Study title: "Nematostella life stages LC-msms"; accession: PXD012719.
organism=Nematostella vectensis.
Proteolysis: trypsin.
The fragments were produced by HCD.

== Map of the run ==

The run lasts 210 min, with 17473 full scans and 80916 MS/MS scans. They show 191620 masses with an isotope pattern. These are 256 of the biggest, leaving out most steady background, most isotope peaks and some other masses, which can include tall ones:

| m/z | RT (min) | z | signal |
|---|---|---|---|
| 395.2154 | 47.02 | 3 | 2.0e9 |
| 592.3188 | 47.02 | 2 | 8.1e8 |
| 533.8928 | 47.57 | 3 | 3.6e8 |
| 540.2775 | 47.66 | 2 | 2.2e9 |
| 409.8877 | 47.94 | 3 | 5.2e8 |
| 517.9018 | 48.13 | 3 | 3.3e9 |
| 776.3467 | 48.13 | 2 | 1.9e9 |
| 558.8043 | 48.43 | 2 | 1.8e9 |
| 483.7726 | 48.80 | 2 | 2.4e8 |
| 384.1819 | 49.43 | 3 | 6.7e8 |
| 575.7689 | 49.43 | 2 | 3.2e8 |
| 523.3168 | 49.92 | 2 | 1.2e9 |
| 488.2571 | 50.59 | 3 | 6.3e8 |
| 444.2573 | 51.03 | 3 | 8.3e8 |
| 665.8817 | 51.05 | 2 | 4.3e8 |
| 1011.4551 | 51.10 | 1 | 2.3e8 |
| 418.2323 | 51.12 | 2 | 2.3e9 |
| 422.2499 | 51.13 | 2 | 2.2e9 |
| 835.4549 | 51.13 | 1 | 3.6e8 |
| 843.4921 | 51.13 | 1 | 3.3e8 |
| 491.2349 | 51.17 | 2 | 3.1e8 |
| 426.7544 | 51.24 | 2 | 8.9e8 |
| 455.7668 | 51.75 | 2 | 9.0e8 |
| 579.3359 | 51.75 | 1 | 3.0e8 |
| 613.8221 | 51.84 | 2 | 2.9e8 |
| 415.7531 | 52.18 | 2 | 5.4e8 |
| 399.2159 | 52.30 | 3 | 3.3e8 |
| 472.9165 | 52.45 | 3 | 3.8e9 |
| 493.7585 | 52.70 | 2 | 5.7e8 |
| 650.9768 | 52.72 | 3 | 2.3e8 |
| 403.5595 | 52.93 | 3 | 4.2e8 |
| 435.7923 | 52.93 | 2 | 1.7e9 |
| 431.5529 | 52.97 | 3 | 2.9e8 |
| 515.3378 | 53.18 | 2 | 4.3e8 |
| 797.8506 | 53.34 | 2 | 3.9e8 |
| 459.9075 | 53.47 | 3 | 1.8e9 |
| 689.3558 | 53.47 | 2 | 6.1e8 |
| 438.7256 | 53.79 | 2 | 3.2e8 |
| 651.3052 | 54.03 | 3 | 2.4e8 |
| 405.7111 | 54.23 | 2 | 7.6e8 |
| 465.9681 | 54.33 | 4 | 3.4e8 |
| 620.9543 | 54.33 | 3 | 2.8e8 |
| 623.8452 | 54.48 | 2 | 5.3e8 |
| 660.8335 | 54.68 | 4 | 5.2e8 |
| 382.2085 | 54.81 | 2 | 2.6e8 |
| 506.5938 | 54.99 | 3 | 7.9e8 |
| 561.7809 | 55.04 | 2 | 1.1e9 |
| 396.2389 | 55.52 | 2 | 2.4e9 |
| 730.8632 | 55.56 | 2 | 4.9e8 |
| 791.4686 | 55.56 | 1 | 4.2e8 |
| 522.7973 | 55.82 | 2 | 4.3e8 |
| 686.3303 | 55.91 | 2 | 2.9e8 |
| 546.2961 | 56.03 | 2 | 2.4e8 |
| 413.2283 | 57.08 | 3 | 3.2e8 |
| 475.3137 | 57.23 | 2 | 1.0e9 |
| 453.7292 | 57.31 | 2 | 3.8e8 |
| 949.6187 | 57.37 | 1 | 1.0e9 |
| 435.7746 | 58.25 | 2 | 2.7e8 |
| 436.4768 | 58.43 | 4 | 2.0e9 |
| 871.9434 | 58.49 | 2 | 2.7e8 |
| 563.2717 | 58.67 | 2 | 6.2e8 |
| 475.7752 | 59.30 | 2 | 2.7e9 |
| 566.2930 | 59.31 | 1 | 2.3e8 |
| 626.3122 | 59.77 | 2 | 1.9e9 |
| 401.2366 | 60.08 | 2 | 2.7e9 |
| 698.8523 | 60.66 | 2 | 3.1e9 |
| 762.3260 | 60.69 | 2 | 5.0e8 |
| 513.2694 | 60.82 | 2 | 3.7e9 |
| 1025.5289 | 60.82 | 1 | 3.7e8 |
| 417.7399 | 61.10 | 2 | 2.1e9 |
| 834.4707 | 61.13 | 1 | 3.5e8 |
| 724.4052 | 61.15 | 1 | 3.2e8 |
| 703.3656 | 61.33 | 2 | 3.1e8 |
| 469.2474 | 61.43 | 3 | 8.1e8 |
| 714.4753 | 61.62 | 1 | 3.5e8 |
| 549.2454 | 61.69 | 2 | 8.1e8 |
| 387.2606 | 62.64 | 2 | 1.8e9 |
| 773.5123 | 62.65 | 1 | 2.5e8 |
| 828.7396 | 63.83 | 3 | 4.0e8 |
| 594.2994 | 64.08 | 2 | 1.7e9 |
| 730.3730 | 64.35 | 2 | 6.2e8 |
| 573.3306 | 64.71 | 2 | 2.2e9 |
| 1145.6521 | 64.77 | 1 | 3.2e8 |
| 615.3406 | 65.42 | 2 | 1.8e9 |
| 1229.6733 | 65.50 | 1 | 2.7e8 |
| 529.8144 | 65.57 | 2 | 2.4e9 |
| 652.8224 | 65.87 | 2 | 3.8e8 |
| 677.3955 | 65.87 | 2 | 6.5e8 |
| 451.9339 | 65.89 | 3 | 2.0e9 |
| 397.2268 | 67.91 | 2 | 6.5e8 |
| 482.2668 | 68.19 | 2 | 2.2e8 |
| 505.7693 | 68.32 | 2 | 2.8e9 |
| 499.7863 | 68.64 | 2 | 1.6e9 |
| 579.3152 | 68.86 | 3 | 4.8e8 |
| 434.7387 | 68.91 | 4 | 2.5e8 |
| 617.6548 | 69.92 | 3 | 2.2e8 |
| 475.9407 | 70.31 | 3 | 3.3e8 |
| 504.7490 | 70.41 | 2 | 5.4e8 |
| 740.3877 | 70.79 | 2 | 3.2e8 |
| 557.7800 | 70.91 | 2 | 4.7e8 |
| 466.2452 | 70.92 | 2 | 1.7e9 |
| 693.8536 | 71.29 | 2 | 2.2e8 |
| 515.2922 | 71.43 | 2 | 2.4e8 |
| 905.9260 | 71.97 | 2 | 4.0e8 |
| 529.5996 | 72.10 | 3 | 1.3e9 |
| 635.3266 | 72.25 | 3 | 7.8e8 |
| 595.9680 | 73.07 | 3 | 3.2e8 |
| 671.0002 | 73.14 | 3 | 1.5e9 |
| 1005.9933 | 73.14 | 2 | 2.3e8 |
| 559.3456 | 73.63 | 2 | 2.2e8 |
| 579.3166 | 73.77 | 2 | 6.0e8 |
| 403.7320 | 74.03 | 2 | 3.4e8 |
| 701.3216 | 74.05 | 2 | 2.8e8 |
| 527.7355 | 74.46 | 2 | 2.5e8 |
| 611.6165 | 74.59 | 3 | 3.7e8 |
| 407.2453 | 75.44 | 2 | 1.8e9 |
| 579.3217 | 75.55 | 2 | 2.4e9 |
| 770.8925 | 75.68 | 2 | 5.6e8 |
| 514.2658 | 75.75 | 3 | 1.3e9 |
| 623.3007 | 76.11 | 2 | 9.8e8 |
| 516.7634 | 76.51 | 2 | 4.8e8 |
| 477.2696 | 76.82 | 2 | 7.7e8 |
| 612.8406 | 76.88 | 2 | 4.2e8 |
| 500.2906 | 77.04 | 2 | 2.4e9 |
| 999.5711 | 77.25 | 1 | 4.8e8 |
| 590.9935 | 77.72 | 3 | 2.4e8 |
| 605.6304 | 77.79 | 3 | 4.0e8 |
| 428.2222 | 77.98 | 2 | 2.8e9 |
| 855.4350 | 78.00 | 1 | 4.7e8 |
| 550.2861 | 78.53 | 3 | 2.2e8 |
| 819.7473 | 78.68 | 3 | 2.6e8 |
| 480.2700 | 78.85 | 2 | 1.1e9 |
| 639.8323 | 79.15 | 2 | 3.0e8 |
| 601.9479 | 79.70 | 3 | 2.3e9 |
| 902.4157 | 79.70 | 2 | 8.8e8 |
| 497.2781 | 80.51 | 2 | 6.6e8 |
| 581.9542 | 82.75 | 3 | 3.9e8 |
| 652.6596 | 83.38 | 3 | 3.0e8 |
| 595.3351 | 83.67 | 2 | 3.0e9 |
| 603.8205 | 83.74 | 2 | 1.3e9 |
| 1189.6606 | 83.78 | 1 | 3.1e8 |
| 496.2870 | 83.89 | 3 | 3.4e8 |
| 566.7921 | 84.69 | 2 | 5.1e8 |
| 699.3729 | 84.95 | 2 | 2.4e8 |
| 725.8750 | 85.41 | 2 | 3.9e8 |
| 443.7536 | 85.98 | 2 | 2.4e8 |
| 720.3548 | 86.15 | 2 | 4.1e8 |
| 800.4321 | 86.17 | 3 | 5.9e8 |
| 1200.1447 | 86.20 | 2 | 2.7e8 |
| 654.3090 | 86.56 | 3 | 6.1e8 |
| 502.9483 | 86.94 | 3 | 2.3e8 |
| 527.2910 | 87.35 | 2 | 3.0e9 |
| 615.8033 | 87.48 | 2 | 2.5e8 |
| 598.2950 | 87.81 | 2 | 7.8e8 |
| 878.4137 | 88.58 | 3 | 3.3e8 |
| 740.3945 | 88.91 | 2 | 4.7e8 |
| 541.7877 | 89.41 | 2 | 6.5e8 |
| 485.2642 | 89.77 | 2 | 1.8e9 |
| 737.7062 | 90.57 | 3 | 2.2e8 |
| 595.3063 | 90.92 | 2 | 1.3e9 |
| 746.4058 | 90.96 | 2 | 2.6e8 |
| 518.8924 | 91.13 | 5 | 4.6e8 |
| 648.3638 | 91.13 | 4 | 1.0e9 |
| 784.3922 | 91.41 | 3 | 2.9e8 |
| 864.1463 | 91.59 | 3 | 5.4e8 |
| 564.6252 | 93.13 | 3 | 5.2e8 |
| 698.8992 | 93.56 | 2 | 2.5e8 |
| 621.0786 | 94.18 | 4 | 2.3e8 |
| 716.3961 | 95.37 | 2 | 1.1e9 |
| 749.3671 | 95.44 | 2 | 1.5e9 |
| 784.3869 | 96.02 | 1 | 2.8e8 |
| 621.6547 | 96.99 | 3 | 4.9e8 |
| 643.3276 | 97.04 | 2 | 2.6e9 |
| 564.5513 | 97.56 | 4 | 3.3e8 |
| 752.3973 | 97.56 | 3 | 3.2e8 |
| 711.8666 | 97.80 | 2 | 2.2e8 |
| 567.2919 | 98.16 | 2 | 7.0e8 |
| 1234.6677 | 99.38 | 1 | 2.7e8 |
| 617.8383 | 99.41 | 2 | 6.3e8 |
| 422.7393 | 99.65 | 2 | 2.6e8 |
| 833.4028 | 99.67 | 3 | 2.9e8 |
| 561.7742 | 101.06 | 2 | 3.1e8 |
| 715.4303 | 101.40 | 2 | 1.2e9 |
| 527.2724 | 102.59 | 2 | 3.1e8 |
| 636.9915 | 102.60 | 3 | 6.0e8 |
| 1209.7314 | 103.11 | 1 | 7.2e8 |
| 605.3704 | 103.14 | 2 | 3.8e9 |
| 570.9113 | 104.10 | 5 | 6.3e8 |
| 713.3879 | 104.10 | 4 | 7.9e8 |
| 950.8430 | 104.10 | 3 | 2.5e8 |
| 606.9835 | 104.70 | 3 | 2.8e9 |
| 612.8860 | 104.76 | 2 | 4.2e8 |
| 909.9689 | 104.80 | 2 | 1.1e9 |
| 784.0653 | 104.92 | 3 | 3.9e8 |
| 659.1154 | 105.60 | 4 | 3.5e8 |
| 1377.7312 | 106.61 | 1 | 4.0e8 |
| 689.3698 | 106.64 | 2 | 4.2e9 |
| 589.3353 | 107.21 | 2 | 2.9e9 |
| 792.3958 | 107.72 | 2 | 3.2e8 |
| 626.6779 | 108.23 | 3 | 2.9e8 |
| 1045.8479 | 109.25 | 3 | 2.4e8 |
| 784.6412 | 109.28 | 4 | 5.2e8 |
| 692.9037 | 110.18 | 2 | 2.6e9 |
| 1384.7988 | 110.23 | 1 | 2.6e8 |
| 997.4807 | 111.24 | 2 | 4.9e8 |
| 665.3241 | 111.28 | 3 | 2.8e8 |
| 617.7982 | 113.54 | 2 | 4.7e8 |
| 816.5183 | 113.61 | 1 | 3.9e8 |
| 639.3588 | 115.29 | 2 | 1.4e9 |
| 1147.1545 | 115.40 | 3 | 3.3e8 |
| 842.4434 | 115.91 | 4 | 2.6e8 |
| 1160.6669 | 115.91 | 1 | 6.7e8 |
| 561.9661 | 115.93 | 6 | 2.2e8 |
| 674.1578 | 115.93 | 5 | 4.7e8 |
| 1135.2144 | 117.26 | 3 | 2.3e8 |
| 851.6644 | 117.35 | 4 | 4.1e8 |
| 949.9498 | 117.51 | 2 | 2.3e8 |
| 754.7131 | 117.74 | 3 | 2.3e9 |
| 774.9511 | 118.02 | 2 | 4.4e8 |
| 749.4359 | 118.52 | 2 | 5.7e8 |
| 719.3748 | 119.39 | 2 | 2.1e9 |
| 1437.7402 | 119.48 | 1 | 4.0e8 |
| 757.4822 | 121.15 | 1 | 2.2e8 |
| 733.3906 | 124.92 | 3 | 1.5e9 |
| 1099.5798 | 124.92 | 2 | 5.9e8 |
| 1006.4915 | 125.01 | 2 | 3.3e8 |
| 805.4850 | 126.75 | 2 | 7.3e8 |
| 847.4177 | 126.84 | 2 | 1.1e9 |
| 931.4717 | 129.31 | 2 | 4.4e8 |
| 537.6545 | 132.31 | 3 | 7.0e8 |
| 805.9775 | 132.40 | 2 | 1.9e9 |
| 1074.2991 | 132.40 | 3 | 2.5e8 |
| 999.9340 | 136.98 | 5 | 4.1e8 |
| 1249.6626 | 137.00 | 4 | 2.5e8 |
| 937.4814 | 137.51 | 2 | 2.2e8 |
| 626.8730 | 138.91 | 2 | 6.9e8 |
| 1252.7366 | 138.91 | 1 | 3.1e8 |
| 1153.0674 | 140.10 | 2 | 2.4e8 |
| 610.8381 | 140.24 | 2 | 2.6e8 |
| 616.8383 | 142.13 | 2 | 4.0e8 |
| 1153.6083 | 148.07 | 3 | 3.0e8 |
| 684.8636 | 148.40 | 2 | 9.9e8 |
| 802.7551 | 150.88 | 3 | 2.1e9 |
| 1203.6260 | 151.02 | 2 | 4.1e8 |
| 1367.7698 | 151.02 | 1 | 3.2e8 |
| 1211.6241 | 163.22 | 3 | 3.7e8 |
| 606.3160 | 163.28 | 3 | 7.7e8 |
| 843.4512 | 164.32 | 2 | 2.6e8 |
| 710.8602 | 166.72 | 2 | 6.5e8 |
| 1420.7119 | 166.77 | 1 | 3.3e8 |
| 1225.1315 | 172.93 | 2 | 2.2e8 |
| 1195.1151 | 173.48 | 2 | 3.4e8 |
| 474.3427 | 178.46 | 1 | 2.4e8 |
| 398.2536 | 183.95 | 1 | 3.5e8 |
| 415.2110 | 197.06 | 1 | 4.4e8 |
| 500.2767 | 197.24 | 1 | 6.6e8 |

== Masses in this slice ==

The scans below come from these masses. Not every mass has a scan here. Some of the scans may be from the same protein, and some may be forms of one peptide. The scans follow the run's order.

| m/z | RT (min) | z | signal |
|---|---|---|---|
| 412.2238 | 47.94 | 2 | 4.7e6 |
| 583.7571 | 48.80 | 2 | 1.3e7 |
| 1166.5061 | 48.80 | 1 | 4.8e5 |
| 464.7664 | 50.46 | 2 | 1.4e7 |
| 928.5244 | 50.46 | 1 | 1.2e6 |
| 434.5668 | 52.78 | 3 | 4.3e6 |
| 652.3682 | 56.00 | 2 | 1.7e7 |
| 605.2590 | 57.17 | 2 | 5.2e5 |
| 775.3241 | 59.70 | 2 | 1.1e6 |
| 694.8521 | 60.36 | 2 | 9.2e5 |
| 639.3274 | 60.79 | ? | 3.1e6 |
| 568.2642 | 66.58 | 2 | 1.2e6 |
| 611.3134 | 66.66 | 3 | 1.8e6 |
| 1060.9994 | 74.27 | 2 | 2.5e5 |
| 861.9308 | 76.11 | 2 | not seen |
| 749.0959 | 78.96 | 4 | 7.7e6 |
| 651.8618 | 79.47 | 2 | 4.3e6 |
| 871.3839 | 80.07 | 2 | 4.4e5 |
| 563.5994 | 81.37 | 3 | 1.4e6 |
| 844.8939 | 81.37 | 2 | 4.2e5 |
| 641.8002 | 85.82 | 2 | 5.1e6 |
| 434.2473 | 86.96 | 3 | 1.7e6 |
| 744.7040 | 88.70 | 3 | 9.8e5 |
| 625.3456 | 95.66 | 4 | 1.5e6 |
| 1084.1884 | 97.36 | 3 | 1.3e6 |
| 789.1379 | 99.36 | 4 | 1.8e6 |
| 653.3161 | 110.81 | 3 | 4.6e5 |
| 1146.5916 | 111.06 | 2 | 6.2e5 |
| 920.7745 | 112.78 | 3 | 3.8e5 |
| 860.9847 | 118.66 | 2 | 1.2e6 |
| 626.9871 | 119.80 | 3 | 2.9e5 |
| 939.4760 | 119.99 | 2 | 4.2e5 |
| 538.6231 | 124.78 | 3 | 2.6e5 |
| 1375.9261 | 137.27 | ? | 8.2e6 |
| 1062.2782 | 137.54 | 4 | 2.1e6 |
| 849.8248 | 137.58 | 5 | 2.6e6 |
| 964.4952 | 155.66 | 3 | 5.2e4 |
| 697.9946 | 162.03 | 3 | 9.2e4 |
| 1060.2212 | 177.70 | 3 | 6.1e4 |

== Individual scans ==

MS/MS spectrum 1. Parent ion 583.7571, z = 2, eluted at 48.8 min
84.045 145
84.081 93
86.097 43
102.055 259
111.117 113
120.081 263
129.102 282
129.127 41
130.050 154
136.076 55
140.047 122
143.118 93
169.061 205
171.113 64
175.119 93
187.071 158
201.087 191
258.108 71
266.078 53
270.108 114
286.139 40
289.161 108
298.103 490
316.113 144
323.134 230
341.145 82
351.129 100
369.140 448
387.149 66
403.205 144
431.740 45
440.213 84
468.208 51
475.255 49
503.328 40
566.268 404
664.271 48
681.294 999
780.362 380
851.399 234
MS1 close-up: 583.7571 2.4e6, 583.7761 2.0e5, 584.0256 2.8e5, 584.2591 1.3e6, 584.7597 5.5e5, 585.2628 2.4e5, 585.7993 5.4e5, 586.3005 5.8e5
Peaks accounted for:
175.12: y1
289.16: y3
403.21: y4
566.27: y5
681.29: y6
780.36: y7
851.40: y8
187.07: b2
316.11: b3
387.15: b4
664.27: y6-NH3
169.06: b2-H2O
298.10: b3-H2O
369.14: b4-H2O
468.21: b5-H2O
102.06: a1
143.12: int. AV-CO
171.11: int. AV
201.09: int. EA
258.11: int. GEA
286.14: int. AVD
84.05: imm E-H2O
136.08: imm Y
Best candidate: EGEAVDYNGGR
Confidence in the match: confident
Source protein: Protein disulfide-isomerase (NEMVEDRAFT_v1g118540, A7SHH5)

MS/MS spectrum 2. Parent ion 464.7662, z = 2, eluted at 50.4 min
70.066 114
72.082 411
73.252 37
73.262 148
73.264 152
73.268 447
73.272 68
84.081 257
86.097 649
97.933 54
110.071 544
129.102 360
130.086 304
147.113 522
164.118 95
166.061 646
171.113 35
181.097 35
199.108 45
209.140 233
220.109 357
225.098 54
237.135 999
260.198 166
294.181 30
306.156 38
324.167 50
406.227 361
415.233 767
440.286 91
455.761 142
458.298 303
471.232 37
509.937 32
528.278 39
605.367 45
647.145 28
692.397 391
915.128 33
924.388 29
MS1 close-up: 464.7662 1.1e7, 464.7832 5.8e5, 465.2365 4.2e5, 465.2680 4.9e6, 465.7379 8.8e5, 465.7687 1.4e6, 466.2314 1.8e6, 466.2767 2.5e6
Peaks accounted for:
147.11: y1
260.20: y2
458.30: y4
605.37: y5
692.40: y6
415.23: y7(2+)
237.14: b2
324.17: b3
471.23: b4
129.10: y1-H2O
130.09: y1-NH3
440.29: y4-H2O
294.18: y5-H2O(2+)
406.23: y7-H2O(2+)
306.16: b3-H2O
209.14: a2
455.76: prec-H2O(2+)
171.11: int. PT-CO
181.10: int. PT-H2O
199.11: int. PT
225.10: int. HS
70.07: imm P
72.08: imm V
84.08: imm K-NH3
86.10: imm L/I
110.07: imm H
Best candidate: VHSFPTIK
Confidence in the match: confident
Source protein: Protein disulfide-isomerase (NEMVEDRAFT_v1g118540, A7SHH5)

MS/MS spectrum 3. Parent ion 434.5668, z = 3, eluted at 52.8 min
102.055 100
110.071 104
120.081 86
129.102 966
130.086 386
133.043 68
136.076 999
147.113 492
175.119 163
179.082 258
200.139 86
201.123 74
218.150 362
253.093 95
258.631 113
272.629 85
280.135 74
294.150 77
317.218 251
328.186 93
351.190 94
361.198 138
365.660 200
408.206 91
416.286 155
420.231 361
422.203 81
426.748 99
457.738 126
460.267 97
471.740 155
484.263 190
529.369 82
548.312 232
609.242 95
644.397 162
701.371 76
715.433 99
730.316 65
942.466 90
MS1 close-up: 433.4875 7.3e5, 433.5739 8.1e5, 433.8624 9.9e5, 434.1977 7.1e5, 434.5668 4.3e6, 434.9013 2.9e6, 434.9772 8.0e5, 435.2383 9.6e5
Peaks accounted for:
147.11: y1
218.15: y2
317.22: y3
416.29: y4
529.37: y5
644.40: y6
715.43: y7
426.75: y8(2+)
484.26: y9(2+)
548.31: y10(2+)
129.10: y1-H2O
130.09: y1-NH3
200.14: y2-H2O
201.12: y2-NH3
179.08: a1
422.20: a3
253.09: int. DH
328.19: int. DIV
110.07: imm H
136.08: imm Y
Best candidate: (+43.01)-YKDHADIVVAK
Confidence in the match: fairly confident
Source protein: Protein disulfide-isomerase (NEMVEDRAFT_v1g118540, A7SHH5)

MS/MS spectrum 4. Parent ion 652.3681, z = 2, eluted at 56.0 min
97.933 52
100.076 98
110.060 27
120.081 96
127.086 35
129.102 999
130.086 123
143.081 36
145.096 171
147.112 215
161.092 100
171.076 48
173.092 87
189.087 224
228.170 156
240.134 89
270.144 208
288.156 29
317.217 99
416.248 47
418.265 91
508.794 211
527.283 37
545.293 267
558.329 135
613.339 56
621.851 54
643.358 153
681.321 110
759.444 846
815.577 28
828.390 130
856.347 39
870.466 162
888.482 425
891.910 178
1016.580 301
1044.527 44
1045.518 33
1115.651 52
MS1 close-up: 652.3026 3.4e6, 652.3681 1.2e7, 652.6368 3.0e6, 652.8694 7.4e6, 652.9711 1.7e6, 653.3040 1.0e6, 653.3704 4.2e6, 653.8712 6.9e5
Peaks accounted for: no assignments
Best candidate: unidentified

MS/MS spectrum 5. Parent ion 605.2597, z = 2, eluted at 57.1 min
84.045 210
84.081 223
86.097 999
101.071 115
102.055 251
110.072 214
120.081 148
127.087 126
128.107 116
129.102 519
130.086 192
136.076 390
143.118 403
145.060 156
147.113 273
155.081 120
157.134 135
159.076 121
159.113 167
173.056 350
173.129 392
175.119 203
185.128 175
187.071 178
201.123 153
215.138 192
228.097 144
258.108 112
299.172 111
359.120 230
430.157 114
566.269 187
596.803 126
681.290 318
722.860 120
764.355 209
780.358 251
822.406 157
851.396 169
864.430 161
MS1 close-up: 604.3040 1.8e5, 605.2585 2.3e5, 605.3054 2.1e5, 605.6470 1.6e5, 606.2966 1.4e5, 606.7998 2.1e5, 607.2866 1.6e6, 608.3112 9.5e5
Compared with scan 1, the neutral mass is about 43.01 Da heavier. Recurring here: scan 1's y1, y5, y6, y7 and y8. Moved by the same mass: that scan's b3 to 359.12, b4 to 430.16.
Peaks accounted for:
175.12: y1
566.27: y5
681.29: y6
780.36: y7
851.40: y8
173.06: b1
359.12: b3
430.16: b4
145.06: a1
258.11: int. GEA
84.05: imm E-H2O
102.06: imm E
136.08: imm Y
Best candidate: (+43.01)-EGEAVDYNGGR
Confidence in the match: fairly confident
Source protein: Protein disulfide-isomerase (NEMVEDRAFT_v1g118540, A7SHH5)

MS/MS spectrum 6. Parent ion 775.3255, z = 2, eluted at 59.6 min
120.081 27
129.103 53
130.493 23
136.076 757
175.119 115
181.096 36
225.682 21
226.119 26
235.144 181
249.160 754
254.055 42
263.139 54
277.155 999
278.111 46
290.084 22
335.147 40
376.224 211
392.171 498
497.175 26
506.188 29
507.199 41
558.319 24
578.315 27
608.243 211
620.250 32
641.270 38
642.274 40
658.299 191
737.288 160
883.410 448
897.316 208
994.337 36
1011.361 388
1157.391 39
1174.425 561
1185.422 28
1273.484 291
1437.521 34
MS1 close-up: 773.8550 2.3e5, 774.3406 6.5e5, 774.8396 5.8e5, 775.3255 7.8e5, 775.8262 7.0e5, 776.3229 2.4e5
Peaks accounted for:
175.12: y1
335.15: y2
392.17: y3
507.20: y4
608.24: y5
737.29: y6
897.32: y7
1011.36: y8
506.19: y8(2+)
1174.43: y9
1273.48: y10
277.16: b2
376.22: b3
994.34: y8-NH3
497.18: y8-H2O(2+)
1157.39: y9-NH3
249.16: a2
235.14: int. YV-CO
263.14: int. YV
278.11: int. YN
136.08: imm Y
Best candidate: LYVYNC(+57.02)ETDGC(+57.02)R
Confidence in the match: confident
Source protein: PDZ GRASP-type domain-containing protein (NEMVEDRAFT_v1g80798, A7RGG6)

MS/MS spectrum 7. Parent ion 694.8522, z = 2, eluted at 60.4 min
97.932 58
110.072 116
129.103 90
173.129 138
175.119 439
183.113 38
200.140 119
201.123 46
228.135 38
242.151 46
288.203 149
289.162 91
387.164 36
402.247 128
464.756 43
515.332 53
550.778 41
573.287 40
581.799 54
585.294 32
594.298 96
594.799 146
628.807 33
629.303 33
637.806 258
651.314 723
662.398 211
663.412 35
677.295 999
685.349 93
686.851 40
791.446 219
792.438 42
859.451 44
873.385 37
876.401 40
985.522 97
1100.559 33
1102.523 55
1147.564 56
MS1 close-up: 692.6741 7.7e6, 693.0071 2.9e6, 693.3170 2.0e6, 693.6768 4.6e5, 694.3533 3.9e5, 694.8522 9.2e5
Peaks accounted for:
175.12: y1
289.16: y2
402.25: y3
876.40: y7
1147.56: y10
242.15: b2
1100.56: b10
Best candidate: QILSAESEELNR
Confidence in the match: tentative
Source protein: Mediator of RNA polymerase II transcription subunit 23 (NEMVEDRAFT_v1g222841, A7T635), if the peptide is right

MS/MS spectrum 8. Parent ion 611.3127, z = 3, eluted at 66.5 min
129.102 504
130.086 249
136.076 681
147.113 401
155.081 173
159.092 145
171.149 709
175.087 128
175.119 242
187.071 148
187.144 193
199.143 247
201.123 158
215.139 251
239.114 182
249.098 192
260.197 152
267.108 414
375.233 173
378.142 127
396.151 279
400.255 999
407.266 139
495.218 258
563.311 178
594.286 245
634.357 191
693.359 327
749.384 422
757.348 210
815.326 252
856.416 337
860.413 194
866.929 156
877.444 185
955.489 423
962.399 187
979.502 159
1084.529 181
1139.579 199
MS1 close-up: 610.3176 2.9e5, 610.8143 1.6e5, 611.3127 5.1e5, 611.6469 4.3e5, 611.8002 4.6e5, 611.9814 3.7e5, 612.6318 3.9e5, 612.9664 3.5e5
Peaks accounted for:
147.11: y1
400.26: y4
563.31: y5
634.36: y6
749.38: y7
877.44: y8
1139.58: y10
866.93: y15(2+)
199.14: b2
594.29: b5
693.36: b6
856.42: b7
955.49: b8
129.10: y1-H2O
130.09: y1-NH3
860.41: y8-NH3
171.15: a2
155.08: int. PG
187.07: int. DA
239.11: int. EH-CO
249.10: int. EH-H2O
267.11: int. EH
378.14: int. EEH-H2O
396.15: int. EEH
495.22: int. VEEH
136.08: imm Y
Best candidate: VVEEHVYVQDAYPGVK
Confidence in the match: confident
Source protein: SEA domain-containing protein (NEMVEDRAFT_v1g246998, A7SRT5)

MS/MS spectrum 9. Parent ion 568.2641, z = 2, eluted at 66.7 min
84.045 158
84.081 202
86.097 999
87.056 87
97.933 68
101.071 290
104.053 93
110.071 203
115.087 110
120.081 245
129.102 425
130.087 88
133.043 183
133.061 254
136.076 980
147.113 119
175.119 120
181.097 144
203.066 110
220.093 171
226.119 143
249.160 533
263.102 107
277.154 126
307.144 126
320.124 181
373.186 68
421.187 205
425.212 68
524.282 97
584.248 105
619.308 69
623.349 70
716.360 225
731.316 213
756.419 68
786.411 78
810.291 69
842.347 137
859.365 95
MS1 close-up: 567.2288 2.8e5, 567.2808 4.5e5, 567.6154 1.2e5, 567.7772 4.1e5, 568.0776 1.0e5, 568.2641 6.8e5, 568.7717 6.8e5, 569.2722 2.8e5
Peaks accounted for:
147.11: y1
307.14: y2
421.19: y3
584.25: y4
731.32: y5
859.37: y6
277.15: b2
129.10: y1-H2O
130.09: y1-NH3
842.35: y6-NH3
249.16: a2
84.05: imm Q-NH3
84.08: imm K-NH3
86.10: imm L/I
87.06: imm N
101.07: imm Q
120.08: imm F
133.04: imm C(cam)
136.08: imm Y
Best candidate: LYQFYNC(+57.02)K
Confidence in the match: confident
Source protein: Aspartate aminotransferase (NEMVEDRAFT_v1g246662, A7SPW2)

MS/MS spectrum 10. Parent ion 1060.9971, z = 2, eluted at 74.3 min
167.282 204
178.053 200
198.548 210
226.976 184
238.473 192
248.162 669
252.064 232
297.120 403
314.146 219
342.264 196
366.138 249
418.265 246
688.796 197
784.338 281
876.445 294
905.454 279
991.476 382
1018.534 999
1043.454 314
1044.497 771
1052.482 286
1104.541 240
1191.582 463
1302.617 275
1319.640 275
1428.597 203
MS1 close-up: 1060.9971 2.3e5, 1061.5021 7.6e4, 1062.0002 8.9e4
Peaks accounted for:
248.16: y2
418.27: y4
876.45: y8
991.48: y9
1104.54: y10
1191.58: y11
1319.64: y12
314.15: b3
1302.62: y12-NH3
297.12: b3-NH3
784.34: b7-H2O
1052.48: prec-NH3(2+)
Best candidate: QNASSWQQSLDNQSEAVTK
Confidence in the match: fairly confident
Source protein: Kinesin motor domain-containing protein (NEMVEDRAFT_v1g238203, A7RH21)

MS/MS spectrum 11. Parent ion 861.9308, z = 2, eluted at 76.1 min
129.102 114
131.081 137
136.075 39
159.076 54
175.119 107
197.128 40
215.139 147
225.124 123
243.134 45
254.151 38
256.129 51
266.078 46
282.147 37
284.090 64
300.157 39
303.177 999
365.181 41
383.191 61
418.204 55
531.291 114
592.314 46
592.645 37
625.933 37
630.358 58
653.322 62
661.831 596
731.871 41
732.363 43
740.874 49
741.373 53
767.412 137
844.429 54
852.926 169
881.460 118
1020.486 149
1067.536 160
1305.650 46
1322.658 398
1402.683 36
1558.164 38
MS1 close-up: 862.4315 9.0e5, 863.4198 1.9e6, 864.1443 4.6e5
Peaks accounted for:
175.12: y1
303.18: y2
418.20: y3
531.29: y4
630.36: y5
767.41: y6
881.46: y7
1067.54: y8
1322.66: y11
661.83: y11(2+)
740.87: y13(2+)
243.13: b2
300.16: b3
1305.65: b12
653.32: b12(2+)
731.87: y13-H2O(2+)
732.36: y13-NH3(2+)
225.12: b2-H2O
282.15: b3-H2O
383.19: b4-H2O
1402.68: b13-H2O
215.14: a2
852.93: prec-H2O(2+)
131.08: int. GT-CO
159.08: int. GT
256.13: int. GTP
741.37: y13(2+)+i
Best candidate: ELGTPGTWNHVIDQR
Confidence in the match: confident
Source protein: Aspartate aminotransferase (NEMVEDRAFT_v1g246662, A7SPW2)

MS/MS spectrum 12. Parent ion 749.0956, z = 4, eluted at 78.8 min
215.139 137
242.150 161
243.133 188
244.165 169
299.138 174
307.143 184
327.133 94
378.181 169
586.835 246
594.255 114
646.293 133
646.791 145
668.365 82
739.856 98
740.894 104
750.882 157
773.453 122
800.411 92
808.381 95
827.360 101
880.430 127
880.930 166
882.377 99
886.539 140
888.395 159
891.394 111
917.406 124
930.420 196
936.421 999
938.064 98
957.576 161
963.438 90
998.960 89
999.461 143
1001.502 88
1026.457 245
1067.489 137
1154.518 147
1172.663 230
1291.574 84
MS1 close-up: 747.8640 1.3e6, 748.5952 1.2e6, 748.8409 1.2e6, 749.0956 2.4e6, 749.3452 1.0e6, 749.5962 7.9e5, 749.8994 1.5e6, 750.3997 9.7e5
Peaks accounted for:
307.14: y2
378.18: y3
594.26: y5
808.38: y7
1026.46: y9
1154.52: y10
1291.57: y11
646.29: y11(2+)
963.44: y16(2+)
998.96: y17(2+)
1067.49: y18(2+)
888.40: y24(3+)
917.41: y25(3+)
936.42: y26(3+)
242.15: b3
215.14: int. TL
646.79: y11(2+)+i
999.46: y17(2+)+i
Best candidate: AIGSGSEGAQHALQETYHQSMTLSEAC(+57.02)K as its M+2 isotope
Confidence in the match: fairly confident
Source protein: Proteasome subunit alpha type (NEMVEDRAFT_v1g168163, A7S9Y7)

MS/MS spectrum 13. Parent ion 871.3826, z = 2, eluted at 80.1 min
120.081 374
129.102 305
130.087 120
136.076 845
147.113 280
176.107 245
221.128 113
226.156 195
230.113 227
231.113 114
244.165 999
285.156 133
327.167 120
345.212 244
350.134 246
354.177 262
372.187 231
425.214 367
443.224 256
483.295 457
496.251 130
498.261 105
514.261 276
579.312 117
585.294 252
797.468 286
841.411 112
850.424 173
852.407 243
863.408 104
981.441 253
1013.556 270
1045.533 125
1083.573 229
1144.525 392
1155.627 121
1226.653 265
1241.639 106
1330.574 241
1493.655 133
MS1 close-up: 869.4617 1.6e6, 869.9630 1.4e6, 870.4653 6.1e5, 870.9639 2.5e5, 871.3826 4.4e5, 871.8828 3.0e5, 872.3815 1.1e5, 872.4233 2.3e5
Peaks accounted for:
147.11: y1
244.17: y2
345.21: y3
579.31: y5
852.41: y8
981.44: y9
1144.53: y10
1330.57: y12
1493.66: y13
129.10: y1-H2O
130.09: y1-NH3
226.16: y2-H2O
231.11: b2-H2O
221.13: a2
350.13: int. YGE
120.08: imm F
136.08: imm Y
Best candidate: FTYGEYESADAYTPK
Confidence in the match: confident
Source protein: NACHT domain-containing protein (NEMVEDRAFT_v1g217272, A7STJ6)

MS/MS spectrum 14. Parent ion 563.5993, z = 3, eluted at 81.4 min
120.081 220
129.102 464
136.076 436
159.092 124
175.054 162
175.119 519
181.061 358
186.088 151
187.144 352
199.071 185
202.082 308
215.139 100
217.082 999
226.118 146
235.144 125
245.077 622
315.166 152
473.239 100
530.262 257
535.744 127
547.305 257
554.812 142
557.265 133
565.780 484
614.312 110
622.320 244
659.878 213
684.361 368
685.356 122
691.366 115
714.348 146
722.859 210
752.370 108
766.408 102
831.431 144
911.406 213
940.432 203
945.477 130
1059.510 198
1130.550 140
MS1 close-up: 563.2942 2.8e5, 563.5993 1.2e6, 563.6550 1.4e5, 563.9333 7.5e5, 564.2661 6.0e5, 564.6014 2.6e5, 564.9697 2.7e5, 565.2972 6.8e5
Peaks accounted for:
175.12: y1
547.31: y4
684.36: y5
831.43: y6
945.48: y7
473.24: y7(2+)
1059.51: y8
530.26: y8(2+)
1130.55: y9
565.78: y9(2+)
622.32: y10(2+)
722.86: y12(2+)
245.08: b2
557.27: y9-NH3(2+)
714.35: y12-NH3(2+)
217.08: a2
186.09: int. AN
202.08: int. SN
315.17: int. SNL
120.08: imm F
Best candidate: DESNLANNFHC(+57.02)LVR
Confidence in the match: confident
Source protein: Uncharacterized protein (NEMVEDRAFT_v1g233699, A7SXL2)

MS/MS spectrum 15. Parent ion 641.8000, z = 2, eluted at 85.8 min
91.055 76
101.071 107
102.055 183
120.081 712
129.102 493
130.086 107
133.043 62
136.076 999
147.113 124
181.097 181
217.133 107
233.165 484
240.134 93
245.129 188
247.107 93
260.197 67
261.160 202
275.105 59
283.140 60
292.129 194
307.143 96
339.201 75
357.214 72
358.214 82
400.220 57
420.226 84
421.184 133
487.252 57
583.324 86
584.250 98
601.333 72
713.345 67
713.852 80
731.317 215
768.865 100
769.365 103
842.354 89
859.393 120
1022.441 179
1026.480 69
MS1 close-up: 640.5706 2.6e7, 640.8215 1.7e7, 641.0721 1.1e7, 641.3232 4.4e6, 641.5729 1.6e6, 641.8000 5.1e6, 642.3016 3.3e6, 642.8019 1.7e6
Compared with scan 9, the neutral mass is about 147.07 Da heavier. The peaks in common include that scan's y1, y2, y3, y4 and y5.
Peaks accounted for:
147.11: y1
307.14: y2
421.18: y3
584.25: y4
731.32: y5
1022.44: y7
261.16: b2
129.10: y1-H2O
130.09: y1-NH3
842.35: y6-NH3
233.17: a2
292.13: int. YQ
101.07: imm Q
120.08: imm F
133.04: imm C(cam)
136.08: imm Y
Best candidate: FLYQFYNC(+57.02)K
Confidence in the match: confident
Source protein: Aspartate aminotransferase (NEMVEDRAFT_v1g246662, A7SPW2)

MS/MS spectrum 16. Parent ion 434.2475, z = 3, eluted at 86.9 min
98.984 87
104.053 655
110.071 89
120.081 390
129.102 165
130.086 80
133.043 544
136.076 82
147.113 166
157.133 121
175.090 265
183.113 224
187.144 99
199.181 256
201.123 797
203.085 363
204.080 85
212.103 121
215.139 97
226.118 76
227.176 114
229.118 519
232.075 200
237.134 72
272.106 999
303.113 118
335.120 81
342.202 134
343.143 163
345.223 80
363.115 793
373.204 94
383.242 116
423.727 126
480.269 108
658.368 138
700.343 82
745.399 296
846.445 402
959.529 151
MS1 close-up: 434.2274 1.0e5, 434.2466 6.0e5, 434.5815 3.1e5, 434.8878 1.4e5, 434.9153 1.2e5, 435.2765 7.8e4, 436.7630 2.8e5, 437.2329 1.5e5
Peaks accounted for:
345.22: y3
846.45: y7
423.73: y7(2+)
959.53: y8
480.27: y8(2+)
229.12: b2
342.20: b3
201.12: a2
133.04: imm C(cam)
Best candidate: EVLLC(+57.02)LLDVAR
Confidence in the match: doubtful
Source protein: Growth arrest-specific protein 2 (NEMVEDRAFT_v1g185829, A7S571), if the peptide is right

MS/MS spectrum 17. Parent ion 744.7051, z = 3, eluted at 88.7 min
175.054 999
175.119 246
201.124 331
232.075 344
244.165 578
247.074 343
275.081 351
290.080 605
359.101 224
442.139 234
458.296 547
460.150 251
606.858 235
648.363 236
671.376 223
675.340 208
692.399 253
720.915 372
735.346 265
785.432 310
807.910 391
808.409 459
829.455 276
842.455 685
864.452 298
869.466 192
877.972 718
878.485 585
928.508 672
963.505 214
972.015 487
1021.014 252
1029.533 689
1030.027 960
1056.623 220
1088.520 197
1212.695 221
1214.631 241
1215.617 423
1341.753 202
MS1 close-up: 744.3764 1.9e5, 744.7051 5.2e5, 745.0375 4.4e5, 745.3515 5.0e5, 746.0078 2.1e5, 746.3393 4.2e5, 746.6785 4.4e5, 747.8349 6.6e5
Peaks accounted for:
458.30: y4
692.40: y6
829.46: y7
1056.62: y9
1212.70: y11
606.86: y11(2+)
1341.75: y12
671.38: y12(2+)
720.92: y13(2+)
785.43: y14(2+)
842.46: y15(2+)
877.97: y16(2+)
972.02: y18(2+)
1029.53: y19(2+)
175.05: b1
290.08: b2
869.47: y16-NH3(2+)
963.51: y18-NH3(2+)
1021.01: y19-NH3(2+)
359.10: b3-H2O
460.15: b4-H2O
1030.03: y19(2+)+i
Best candidate: (+43.01)-MDSTANEVEGVKVHSFPTIK
Confidence in the match: fairly confident
Source protein: Protein disulfide-isomerase (NEMVEDRAFT_v1g118540, A7SHH5)

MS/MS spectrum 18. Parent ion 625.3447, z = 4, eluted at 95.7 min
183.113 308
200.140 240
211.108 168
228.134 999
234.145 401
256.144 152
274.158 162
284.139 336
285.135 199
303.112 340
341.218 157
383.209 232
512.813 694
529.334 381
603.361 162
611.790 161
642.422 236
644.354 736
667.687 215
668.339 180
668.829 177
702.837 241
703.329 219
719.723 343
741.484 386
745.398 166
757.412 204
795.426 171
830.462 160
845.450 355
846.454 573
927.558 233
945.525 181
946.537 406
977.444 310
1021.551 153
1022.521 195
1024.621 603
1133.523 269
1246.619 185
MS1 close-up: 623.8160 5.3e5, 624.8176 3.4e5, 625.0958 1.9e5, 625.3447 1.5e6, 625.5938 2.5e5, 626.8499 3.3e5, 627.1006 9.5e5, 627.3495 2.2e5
Peaks accounted for:
234.15: y2
529.33: y5
642.42: y6
741.48: y7
927.56: y8
1024.62: y9
512.81: y9(2+)
667.69: y18(3+)
719.72: y20(3+)
757.41: y21(3+)
795.43: y22(3+)
228.13: b2
341.22: b3
846.45: y15-H2O(2+)
211.11: b2-NH3
200.14: a2
256.14: int. PW-CO
284.14: int. PW
383.21: int. PWV
Best candidate: INLGVGAYRDNDGKPWVLPVVSK as its M+1 isotope
Confidence in the match: fairly confident
Source protein: Aspartate aminotransferase (NEMVEDRAFT_v1g246662, A7SPW2)

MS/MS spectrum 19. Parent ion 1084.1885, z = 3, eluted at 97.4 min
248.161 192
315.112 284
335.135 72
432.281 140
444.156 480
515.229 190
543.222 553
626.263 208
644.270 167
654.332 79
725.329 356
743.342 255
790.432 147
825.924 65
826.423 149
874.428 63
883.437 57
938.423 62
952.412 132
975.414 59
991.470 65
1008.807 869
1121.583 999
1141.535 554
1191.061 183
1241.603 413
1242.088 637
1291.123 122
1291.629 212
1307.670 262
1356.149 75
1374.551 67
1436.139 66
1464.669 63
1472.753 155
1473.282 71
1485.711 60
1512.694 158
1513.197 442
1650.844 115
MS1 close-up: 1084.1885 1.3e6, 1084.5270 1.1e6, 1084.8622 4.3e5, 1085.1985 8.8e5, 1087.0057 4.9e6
Peaks accounted for:
248.16: y2
432.28: y4
790.43: y8
1121.58: y11
1307.67: y12
654.33: y12(2+)
1650.84: y16
825.92: y16(2+)
883.44: y17(2+)
991.47: y19(2+)
1141.54: y22(2+)
1191.06: y23(2+)
1241.60: y24(2+)
1291.12: y25(2+)
1512.69: y29(2+)
1485.71: b14
874.43: y17-H2O(2+)
315.11: int. PGC(+57.02)
444.16: int. PGC(+57.02)E
543.22: int. PGC(+57.02)EV
644.27: int. PGC(+57.02)EVT
1291.63: y25(2+)+i
1513.20: y29(2+)+i
Best candidate: LIPGC(+57.02)EVTVGQDTDDGTGKWPYAGTAEAITK
Confidence in the match: fairly confident
Source protein: DJ-1/PfpI domain-containing protein (NEMVEDRAFT_v1g176647, A7T5R8)

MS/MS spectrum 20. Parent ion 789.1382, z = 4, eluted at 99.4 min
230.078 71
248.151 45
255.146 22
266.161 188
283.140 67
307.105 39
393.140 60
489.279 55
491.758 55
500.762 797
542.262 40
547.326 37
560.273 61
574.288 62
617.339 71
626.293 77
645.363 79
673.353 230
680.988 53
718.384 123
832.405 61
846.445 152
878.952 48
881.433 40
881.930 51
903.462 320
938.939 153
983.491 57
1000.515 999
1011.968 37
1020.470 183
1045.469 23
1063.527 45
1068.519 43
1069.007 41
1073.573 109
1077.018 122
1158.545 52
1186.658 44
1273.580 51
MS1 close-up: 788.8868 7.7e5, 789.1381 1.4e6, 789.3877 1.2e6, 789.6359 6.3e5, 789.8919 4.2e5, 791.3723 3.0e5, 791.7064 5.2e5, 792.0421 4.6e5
Peaks accounted for: no assignments
Best candidate: no reliable match

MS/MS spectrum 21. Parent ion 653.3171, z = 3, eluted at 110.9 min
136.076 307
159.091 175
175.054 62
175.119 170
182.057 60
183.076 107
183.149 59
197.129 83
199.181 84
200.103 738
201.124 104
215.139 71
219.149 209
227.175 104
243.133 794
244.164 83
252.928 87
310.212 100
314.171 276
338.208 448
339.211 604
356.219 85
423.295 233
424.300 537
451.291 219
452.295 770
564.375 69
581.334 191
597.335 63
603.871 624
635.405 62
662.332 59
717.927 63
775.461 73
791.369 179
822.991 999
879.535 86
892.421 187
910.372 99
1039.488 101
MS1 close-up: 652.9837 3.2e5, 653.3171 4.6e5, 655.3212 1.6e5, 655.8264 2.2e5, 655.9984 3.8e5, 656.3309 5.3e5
Peaks accounted for:
662.33: y5
791.37: y6
892.42: y7
1039.49: y8
219.15: a2
Best candidate: VFDESLQVFTEMQQQK as its M+1 isotope
Confidence in the match: leaning
Source protein: peptidylprolyl isomerase (NEMVEDRAFT_v1g125775, A7SP68), if the peptide is right

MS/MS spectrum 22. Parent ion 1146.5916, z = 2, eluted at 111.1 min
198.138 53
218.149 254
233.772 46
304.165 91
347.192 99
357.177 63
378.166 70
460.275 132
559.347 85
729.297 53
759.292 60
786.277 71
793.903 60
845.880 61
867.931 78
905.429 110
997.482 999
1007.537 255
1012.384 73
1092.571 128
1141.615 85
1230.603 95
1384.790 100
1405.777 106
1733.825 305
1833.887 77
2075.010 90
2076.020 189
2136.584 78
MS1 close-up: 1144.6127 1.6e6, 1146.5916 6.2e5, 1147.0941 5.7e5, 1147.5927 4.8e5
Peaks accounted for:
218.15: y2
347.19: y3
460.28: y4
559.35: y5
1007.54: y17(2+)
378.17: b3
905.43: b7
1230.60: b10
1733.83: b14
2075.01: b17
357.18: int. QID
2076.02: b17+i
Best candidate: YDVIEERPEVFQIDVLEAK
Confidence in the match: fairly confident
Source protein: Uncharacterized protein (NEMVEDRAFT_v1g233699, A7SXL2)

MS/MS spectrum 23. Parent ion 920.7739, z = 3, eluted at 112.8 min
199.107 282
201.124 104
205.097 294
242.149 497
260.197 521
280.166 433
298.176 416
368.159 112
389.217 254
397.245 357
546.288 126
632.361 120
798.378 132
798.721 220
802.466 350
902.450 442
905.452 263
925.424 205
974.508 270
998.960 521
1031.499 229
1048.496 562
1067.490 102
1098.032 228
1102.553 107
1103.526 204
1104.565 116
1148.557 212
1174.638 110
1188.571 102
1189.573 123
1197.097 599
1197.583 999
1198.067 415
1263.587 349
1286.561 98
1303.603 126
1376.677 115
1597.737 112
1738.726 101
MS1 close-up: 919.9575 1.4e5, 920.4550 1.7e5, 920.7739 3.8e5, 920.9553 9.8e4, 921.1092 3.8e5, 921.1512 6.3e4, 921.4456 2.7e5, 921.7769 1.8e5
Peaks accounted for:
260.20: y2
632.36: y5
802.47: y7
974.51: y9
1263.59: y11
1376.68: y12
925.42: y16(2+)
998.96: y17(2+)
1048.50: y18(2+)
1098.03: y19(2+)
1148.56: y20(2+)
205.10: b2
368.16: b3
1188.57: y21-NH3(2+)
199.11: int. PT
201.12: int. TV
280.17: int. PTV-H2O
298.18: int. PTV
397.25: int. PTVV
Best candidate: GFYPTVVFTENELC(+57.02)EGDGIEKDIK
Confidence in the match: confident
Source protein: Pteridine reductase (NEMVEDRAFT_v1g203195, A7RWI1)

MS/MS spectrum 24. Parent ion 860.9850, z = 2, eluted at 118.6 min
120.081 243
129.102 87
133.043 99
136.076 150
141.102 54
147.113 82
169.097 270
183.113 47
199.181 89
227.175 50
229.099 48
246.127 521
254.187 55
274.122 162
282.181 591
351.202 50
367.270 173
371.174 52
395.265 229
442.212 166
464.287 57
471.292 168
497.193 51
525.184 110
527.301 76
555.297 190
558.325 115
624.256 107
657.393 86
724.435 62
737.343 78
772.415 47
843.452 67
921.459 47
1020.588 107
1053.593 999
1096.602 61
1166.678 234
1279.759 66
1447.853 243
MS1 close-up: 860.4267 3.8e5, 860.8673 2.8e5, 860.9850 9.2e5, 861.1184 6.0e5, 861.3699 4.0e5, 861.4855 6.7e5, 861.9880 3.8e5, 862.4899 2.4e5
Peaks accounted for:
147.11: y1
471.29: y4
558.33: y5
657.39: y6
772.42: y7
843.45: y8
1053.59: y10
527.30: y10(2+)
1166.68: y11
1279.76: y12
1447.85: y14
724.44: y14(2+)
274.12: b2
371.17: b3
442.21: b4
555.30: b5
129.10: y1-H2O
133.04: a1
246.13: a2
141.10: int. PA-CO
169.10: int. PA
199.18: int. II-CO
227.18: int. II
282.18: int. LPA
395.27: int. LPAI
Best candidate: C(+57.02)LPAIIPLADVSPNLK
Confidence in the match: confident
Source protein: Pteridine reductase (NEMVEDRAFT_v1g203195, A7RWI1)

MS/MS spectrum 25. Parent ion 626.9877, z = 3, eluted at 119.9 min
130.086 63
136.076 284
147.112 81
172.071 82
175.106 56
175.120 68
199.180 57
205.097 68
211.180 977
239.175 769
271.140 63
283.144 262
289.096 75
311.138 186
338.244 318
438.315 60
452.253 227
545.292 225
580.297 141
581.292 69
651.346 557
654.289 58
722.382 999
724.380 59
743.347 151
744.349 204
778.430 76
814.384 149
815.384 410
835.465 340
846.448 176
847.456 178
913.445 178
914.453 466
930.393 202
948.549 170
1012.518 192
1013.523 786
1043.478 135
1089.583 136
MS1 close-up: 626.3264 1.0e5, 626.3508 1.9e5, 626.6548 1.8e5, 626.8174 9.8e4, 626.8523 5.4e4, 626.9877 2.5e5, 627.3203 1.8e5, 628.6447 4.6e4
Peaks accounted for:
147.11: y1
452.25: y4
651.35: y6
722.38: y7
835.47: y8
948.55: y9
311.14: b2
654.29: b6
930.39: b8
1043.48: b9
130.09: y1-NH3
283.14: a2
271.14: int. AAQ
136.08: imm Y
Best candidate: YFASQGFELIAAQSFAK as its M+1 isotope
Confidence in the match: confident
Source protein: Aspartate aminotransferase (NEMVEDRAFT_v1g246662, A7SPW2)

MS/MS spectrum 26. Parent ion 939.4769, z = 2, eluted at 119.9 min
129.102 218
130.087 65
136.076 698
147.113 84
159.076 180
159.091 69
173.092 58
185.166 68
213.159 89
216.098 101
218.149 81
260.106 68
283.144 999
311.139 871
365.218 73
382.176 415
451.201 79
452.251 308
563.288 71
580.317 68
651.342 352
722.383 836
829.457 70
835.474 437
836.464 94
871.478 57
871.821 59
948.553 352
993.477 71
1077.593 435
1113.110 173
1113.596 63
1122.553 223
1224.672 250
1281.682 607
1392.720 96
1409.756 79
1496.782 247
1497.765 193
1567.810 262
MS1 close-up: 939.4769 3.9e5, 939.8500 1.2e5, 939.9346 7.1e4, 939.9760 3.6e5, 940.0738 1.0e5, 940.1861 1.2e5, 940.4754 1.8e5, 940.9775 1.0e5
Peaks accounted for:
147.11: y1
218.15: y2
365.22: y3
452.25: y4
580.32: y5
651.34: y6
722.38: y7
835.47: y8
948.55: y9
1077.59: y10
1224.67: y11
1281.68: y12
1409.76: y13
1496.78: y14
1567.81: y15
311.14: b2
382.18: b3
129.10: y1-H2O
130.09: y1-NH3
563.29: y5-NH3
1392.72: y13-NH3
451.20: b4-H2O
283.14: a2
159.08: int. AS
216.10: int. SQ
136.08: imm Y
Best candidate: YFASQGFELIAAQSFAK
Confidence in the match: confident
Source protein: Aspartate aminotransferase (NEMVEDRAFT_v1g246662, A7SPW2)

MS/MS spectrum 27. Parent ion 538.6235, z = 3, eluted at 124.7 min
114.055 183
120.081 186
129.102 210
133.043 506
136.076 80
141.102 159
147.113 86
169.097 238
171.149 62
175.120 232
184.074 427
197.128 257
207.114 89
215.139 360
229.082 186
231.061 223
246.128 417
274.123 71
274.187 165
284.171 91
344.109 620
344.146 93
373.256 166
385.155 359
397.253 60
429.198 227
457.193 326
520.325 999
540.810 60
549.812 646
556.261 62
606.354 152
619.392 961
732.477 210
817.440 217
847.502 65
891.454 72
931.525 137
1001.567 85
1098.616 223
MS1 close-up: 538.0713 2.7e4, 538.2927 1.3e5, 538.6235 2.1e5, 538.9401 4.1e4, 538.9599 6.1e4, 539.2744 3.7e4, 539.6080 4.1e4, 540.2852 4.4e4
Peaks accounted for:
147.11: y1
284.17: y2
397.25: y3
817.44: y6
1001.57: y8
1098.62: y9
549.81: y9(2+)
606.35: y10(2+)
129.10: y1-H2O
385.16: b3-H2O
215.14: a2
120.08: imm F
133.04: imm C(cam)
Best candidate: ELC(+57.02)LPALC(+57.02)FILHK
Confidence in the match: confident
Source protein: Nuclear pore complex protein (NEMVEDRAFT_v1g160160, A7RLJ0)

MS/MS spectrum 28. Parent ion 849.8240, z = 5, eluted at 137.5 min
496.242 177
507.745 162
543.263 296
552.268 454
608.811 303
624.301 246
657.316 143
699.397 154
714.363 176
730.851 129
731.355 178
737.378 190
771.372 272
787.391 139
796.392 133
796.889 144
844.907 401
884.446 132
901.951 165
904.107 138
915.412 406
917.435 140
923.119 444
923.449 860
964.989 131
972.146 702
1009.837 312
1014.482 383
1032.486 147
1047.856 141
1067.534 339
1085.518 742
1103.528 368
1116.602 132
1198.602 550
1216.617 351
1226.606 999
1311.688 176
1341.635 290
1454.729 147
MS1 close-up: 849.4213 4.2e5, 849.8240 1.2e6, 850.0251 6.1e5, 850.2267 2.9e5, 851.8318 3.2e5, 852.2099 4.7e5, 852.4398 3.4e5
Peaks accounted for:
496.24: y4
624.30: y5
737.38: y6
884.45: y7
1226.61: y11
1341.64: y12
1454.73: y13
796.39: y14(2+)
1067.53: y19(2+)
904.11: y24(3+)
923.12: y25(3+)
972.15: y26(3+)
1009.84: y27(3+)
1032.49: b10
1103.53: b11
552.27: b11(2+)
1216.62: b12
608.81: b12(2+)
915.41: b9-H2O
1014.48: b10-H2O
507.75: b10-H2O(2+)
1085.52: b11-H2O
543.26: b11-H2O(2+)
1198.60: b12-H2O
1311.69: b13-H2O
787.39: b16-NH3(2+)
796.89: y14(2+)+i
923.45: y25(3+)+i
Best candidate: EGAMSRPFGVALLFGGFDEKGPQLFHLDPSGTFIQYDAK as its M+2 isotope
Confidence in the match: fairly confident
Source protein: Proteasome subunit alpha type (NEMVEDRAFT_v1g168163, A7S9Y7)

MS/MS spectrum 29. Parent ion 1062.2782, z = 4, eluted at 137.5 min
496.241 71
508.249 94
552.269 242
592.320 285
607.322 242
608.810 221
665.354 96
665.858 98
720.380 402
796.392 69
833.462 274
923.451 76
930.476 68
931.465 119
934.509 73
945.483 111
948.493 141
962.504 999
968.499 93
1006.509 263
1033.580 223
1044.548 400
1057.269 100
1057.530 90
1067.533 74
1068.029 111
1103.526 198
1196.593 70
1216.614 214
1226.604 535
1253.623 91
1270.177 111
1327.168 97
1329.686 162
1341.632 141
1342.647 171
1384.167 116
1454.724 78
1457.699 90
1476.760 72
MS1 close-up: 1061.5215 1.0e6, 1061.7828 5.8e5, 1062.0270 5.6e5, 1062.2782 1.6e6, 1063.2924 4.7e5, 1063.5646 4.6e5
Peaks accounted for:
496.24: y4
1226.60: y11
1341.63: y12
1454.72: y13
796.39: y14(2+)
1067.53: y19(2+)
1253.62: y22(2+)
1327.17: y23(2+)
1384.17: y25(2+)
1457.70: y26(2+)
1103.53: b11
552.27: b11(2+)
1216.61: b12
608.81: b12(2+)
1329.69: b13
665.35: b13(2+)
1476.76: b14
1196.59: b23(2+)
930.48: b26(3+)
1006.51: b28(3+)
1342.65: b37(3+)
1057.27: prec-NH3(4+)
665.86: b13(2+)+i
1068.03: y19(2+)+i
Best candidate: EGAMSRPFGVALLFGGFDEKGPQLFHLDPSGTFIQYDAK as its M+3 isotope
Confidence in the match: fairly confident
Source protein: Proteasome subunit alpha type (NEMVEDRAFT_v1g168163, A7S9Y7)

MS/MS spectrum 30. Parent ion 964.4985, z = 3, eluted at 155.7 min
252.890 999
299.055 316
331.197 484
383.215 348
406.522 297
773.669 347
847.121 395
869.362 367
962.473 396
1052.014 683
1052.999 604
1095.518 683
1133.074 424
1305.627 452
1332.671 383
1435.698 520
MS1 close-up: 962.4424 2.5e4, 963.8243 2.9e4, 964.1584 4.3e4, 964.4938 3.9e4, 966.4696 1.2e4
Peaks accounted for:
383.22: y3
962.47: y8
1305.63: y11
1052.01: y18(2+)
1095.52: y19(2+)
Best candidate: TSIIATISPALC(+57.02)NIEETLSTLDYAHR as its M+2 isotope
Confidence in the match: tentative
Source protein: Kinesin motor domain-containing protein (NEMVEDRAFT_v1g238203, A7RH21), if the peptide is right

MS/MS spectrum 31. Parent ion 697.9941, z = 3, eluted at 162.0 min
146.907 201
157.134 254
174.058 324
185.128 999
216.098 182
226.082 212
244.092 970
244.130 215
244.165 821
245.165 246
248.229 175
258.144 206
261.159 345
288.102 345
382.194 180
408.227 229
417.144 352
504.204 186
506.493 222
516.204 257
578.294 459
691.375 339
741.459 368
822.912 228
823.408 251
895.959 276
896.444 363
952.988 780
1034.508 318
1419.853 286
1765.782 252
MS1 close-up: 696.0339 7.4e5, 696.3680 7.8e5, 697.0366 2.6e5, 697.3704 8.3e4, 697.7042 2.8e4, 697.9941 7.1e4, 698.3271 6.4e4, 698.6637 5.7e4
Peaks accounted for:
244.17: y2
578.29: y5
691.38: y6
1034.51: y9
174.06: b1
288.10: b2
417.14: b3
Best candidate: (+42.01)-MNEVQWEVDDLLNGYPK
Confidence in the match: confident
Source protein: Pteridine reductase (NEMVEDRAFT_v1g203195, A7RWI1)

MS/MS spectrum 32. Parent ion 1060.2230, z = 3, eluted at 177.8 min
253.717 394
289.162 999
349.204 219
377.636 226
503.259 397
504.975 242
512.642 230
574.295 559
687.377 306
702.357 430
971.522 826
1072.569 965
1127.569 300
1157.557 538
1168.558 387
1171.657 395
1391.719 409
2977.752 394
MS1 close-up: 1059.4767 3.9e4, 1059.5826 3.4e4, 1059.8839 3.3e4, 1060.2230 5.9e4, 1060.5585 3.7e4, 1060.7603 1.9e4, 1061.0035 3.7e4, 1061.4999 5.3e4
Peaks accounted for:
289.16: y3
503.26: y5
574.30: y6
687.38: y7
971.52: y10
1072.57: y11
1171.66: y12
1391.72: y14
1127.57: b11
Best candidate: QGELADITEAVLYLAQAGYVTGQVLAVDGGR as its M+1 isotope
Confidence in the match: fairly confident
Source protein: Pteridine reductase (NEMVEDRAFT_v1g203195, A7RWI1)

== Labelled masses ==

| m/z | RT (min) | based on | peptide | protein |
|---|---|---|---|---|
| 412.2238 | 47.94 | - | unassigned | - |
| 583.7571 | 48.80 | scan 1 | EGEAVDYNGGR | Protein disulfide-isomerase (A7SHH5) |
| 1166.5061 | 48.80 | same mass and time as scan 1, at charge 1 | EGEAVDYNGGR | Protein disulfide-isomerase (A7SHH5) |
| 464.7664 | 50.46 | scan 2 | VHSFPTIK | Protein disulfide-isomerase (A7SHH5) |
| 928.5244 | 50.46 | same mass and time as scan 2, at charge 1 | VHSFPTIK | Protein disulfide-isomerase (A7SHH5) |
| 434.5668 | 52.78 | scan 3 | (+43.01)-YKDHADIVVAK | Protein disulfide-isomerase (A7SHH5) |
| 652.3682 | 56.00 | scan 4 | unassigned | - |
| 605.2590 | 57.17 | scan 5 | (+43.01)-EGEAVDYNGGR | Protein disulfide-isomerase (A7SHH5) |
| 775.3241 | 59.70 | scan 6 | LYVYNC(+57.02)ETDGC(+57.02)R | PDZ GRASP-type domain-containing protein (A7RGG6) |
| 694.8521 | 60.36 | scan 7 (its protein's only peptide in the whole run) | QILSAESEELNR (only a guess) | Mediator of RNA polymerase II transcription subunit 23 (A7T635), if the peptide is right (rests on one peptide) |
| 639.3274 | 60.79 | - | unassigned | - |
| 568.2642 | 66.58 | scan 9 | LYQFYNC(+57.02)K | Aspartate aminotransferase (A7SPW2) |
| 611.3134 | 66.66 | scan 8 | VVEEHVYVQDAYPGVK | SEA domain-containing protein (A7SRT5) |
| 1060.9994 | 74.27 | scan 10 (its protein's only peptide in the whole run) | QNASSWQQSLDNQSEAVTK | Kinesin motor domain-containing protein (A7RH21) (rests on one peptide) |
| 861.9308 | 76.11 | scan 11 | ELGTPGTWNHVIDQR | Aspartate aminotransferase (A7SPW2) |
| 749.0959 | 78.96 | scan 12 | AIGSGSEGAQHALQETYHQSMTLSEAC(+57.02)K as its M+2 isotope | Proteasome subunit alpha type (A7S9Y7) |
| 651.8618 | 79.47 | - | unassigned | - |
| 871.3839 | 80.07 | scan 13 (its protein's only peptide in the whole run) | FTYGEYESADAYTPK | NACHT domain-containing protein (A7STJ6) (rests on one peptide) |
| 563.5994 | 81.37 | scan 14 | DESNLANNFHC(+57.02)LVR | Uncharacterized protein (A7SXL2) |
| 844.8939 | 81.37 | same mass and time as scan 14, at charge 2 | DESNLANNFHC(+57.02)LVR | Uncharacterized protein (A7SXL2) |
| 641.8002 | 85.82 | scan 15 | FLYQFYNC(+57.02)K | Aspartate aminotransferase (A7SPW2) |
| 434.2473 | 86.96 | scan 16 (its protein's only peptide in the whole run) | EVLLC(+57.02)LLDVAR (only a guess) | Growth arrest-specific protein 2 (A7S571), if the peptide is right (rests on one peptide) |
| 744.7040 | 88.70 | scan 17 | (+43.01)-MDSTANEVEGVKVHSFPTIK | Protein disulfide-isomerase (A7SHH5) |
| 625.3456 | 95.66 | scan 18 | INLGVGAYRDNDGKPWVLPVVSK as its M+1 isotope | Aspartate aminotransferase (A7SPW2) |
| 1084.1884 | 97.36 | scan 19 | LIPGC(+57.02)EVTVGQDTDDGTGKWPYAGTAEAITK | DJ-1/PfpI domain-containing protein (A7T5R8) |
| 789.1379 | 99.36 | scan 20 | unassigned | - |
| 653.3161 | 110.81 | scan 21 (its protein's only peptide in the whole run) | VFDESLQVFTEMQQQK as its M+1 isotope (uncertain) | peptidylprolyl isomerase (A7SP68), if the peptide is right (rests on one peptide) |
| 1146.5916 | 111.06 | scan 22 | YDVIEERPEVFQIDVLEAK | Uncharacterized protein (A7SXL2) |
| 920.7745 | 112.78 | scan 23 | GFYPTVVFTENELC(+57.02)EGDGIEKDIK | Pteridine reductase (A7RWI1) |
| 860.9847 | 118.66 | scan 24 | C(+57.02)LPAIIPLADVSPNLK | Pteridine reductase (A7RWI1) |
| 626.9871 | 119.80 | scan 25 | YFASQGFELIAAQSFAK as its M+1 isotope | Aspartate aminotransferase (A7SPW2) |
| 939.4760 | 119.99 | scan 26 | YFASQGFELIAAQSFAK | Aspartate aminotransferase (A7SPW2) |
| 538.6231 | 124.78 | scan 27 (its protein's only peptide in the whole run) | ELC(+57.02)LPALC(+57.02)FILHK | Nuclear pore complex protein (A7RLJ0) (rests on one peptide) |
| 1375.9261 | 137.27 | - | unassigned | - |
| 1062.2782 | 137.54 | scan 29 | EGAMSRPFGVALLFGGFDEKGPQLFHLDPSGTFIQYDAK as its M+3 isotope | Proteasome subunit alpha type (A7S9Y7) |
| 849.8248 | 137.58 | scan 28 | EGAMSRPFGVALLFGGFDEKGPQLFHLDPSGTFIQYDAK as its M+2 isotope | Proteasome subunit alpha type (A7S9Y7) |
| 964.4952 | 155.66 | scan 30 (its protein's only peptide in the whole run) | TSIIATISPALC(+57.02)NIEETLSTLDYAHR as its M+2 isotope (uncertain) | Kinesin motor domain-containing protein (A7RH21), if the peptide is right (rests on one peptide) |
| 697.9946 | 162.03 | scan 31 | (+42.01)-MNEVQWEVDDLLNGYPK | Pteridine reductase (A7RWI1) |
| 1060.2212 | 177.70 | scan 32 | QGELADITEAVLYLAQAGYVTGQVLAVDGGR as its M+1 isotope | Pteridine reductase (A7RWI1) |

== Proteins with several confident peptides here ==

- Scans 1, 2, 3, 5 and 17: 4 peptides of Protein disulfide-isomerase (NEMVEDRAFT_v1g118540, A7SHH5). These scans cover residues 411-441 and 446-456 of its 481 residues.
- Scans 9, 11, 15, 18, 25 and 26: 5 peptides of Aspartate aminotransferase (NEMVEDRAFT_v1g246662, A7SPW2). These scans cover residues 34-56, 122-130, 241-257 and 342-356 of its 413 residues.
- Scans 12, 28 and 29: 2 peptides of Proteasome subunit alpha type (NEMVEDRAFT_v1g168163, A7S9Y7). These scans cover residues 130-196 of its 242 residues.
- Scans 14 and 22: 2 peptides of Uncharacterized protein (NEMVEDRAFT_v1g233699, A7SXL2). These scans cover residues 167-185 and 197-210 of its 228 residues.
- Scans 23, 24, 31 and 32: 4 peptides of Pteridine reductase (NEMVEDRAFT_v1g203195, A7RWI1). These scans cover residues 1-17, 212-227, 261-284 and 526-556 of its 560 residues.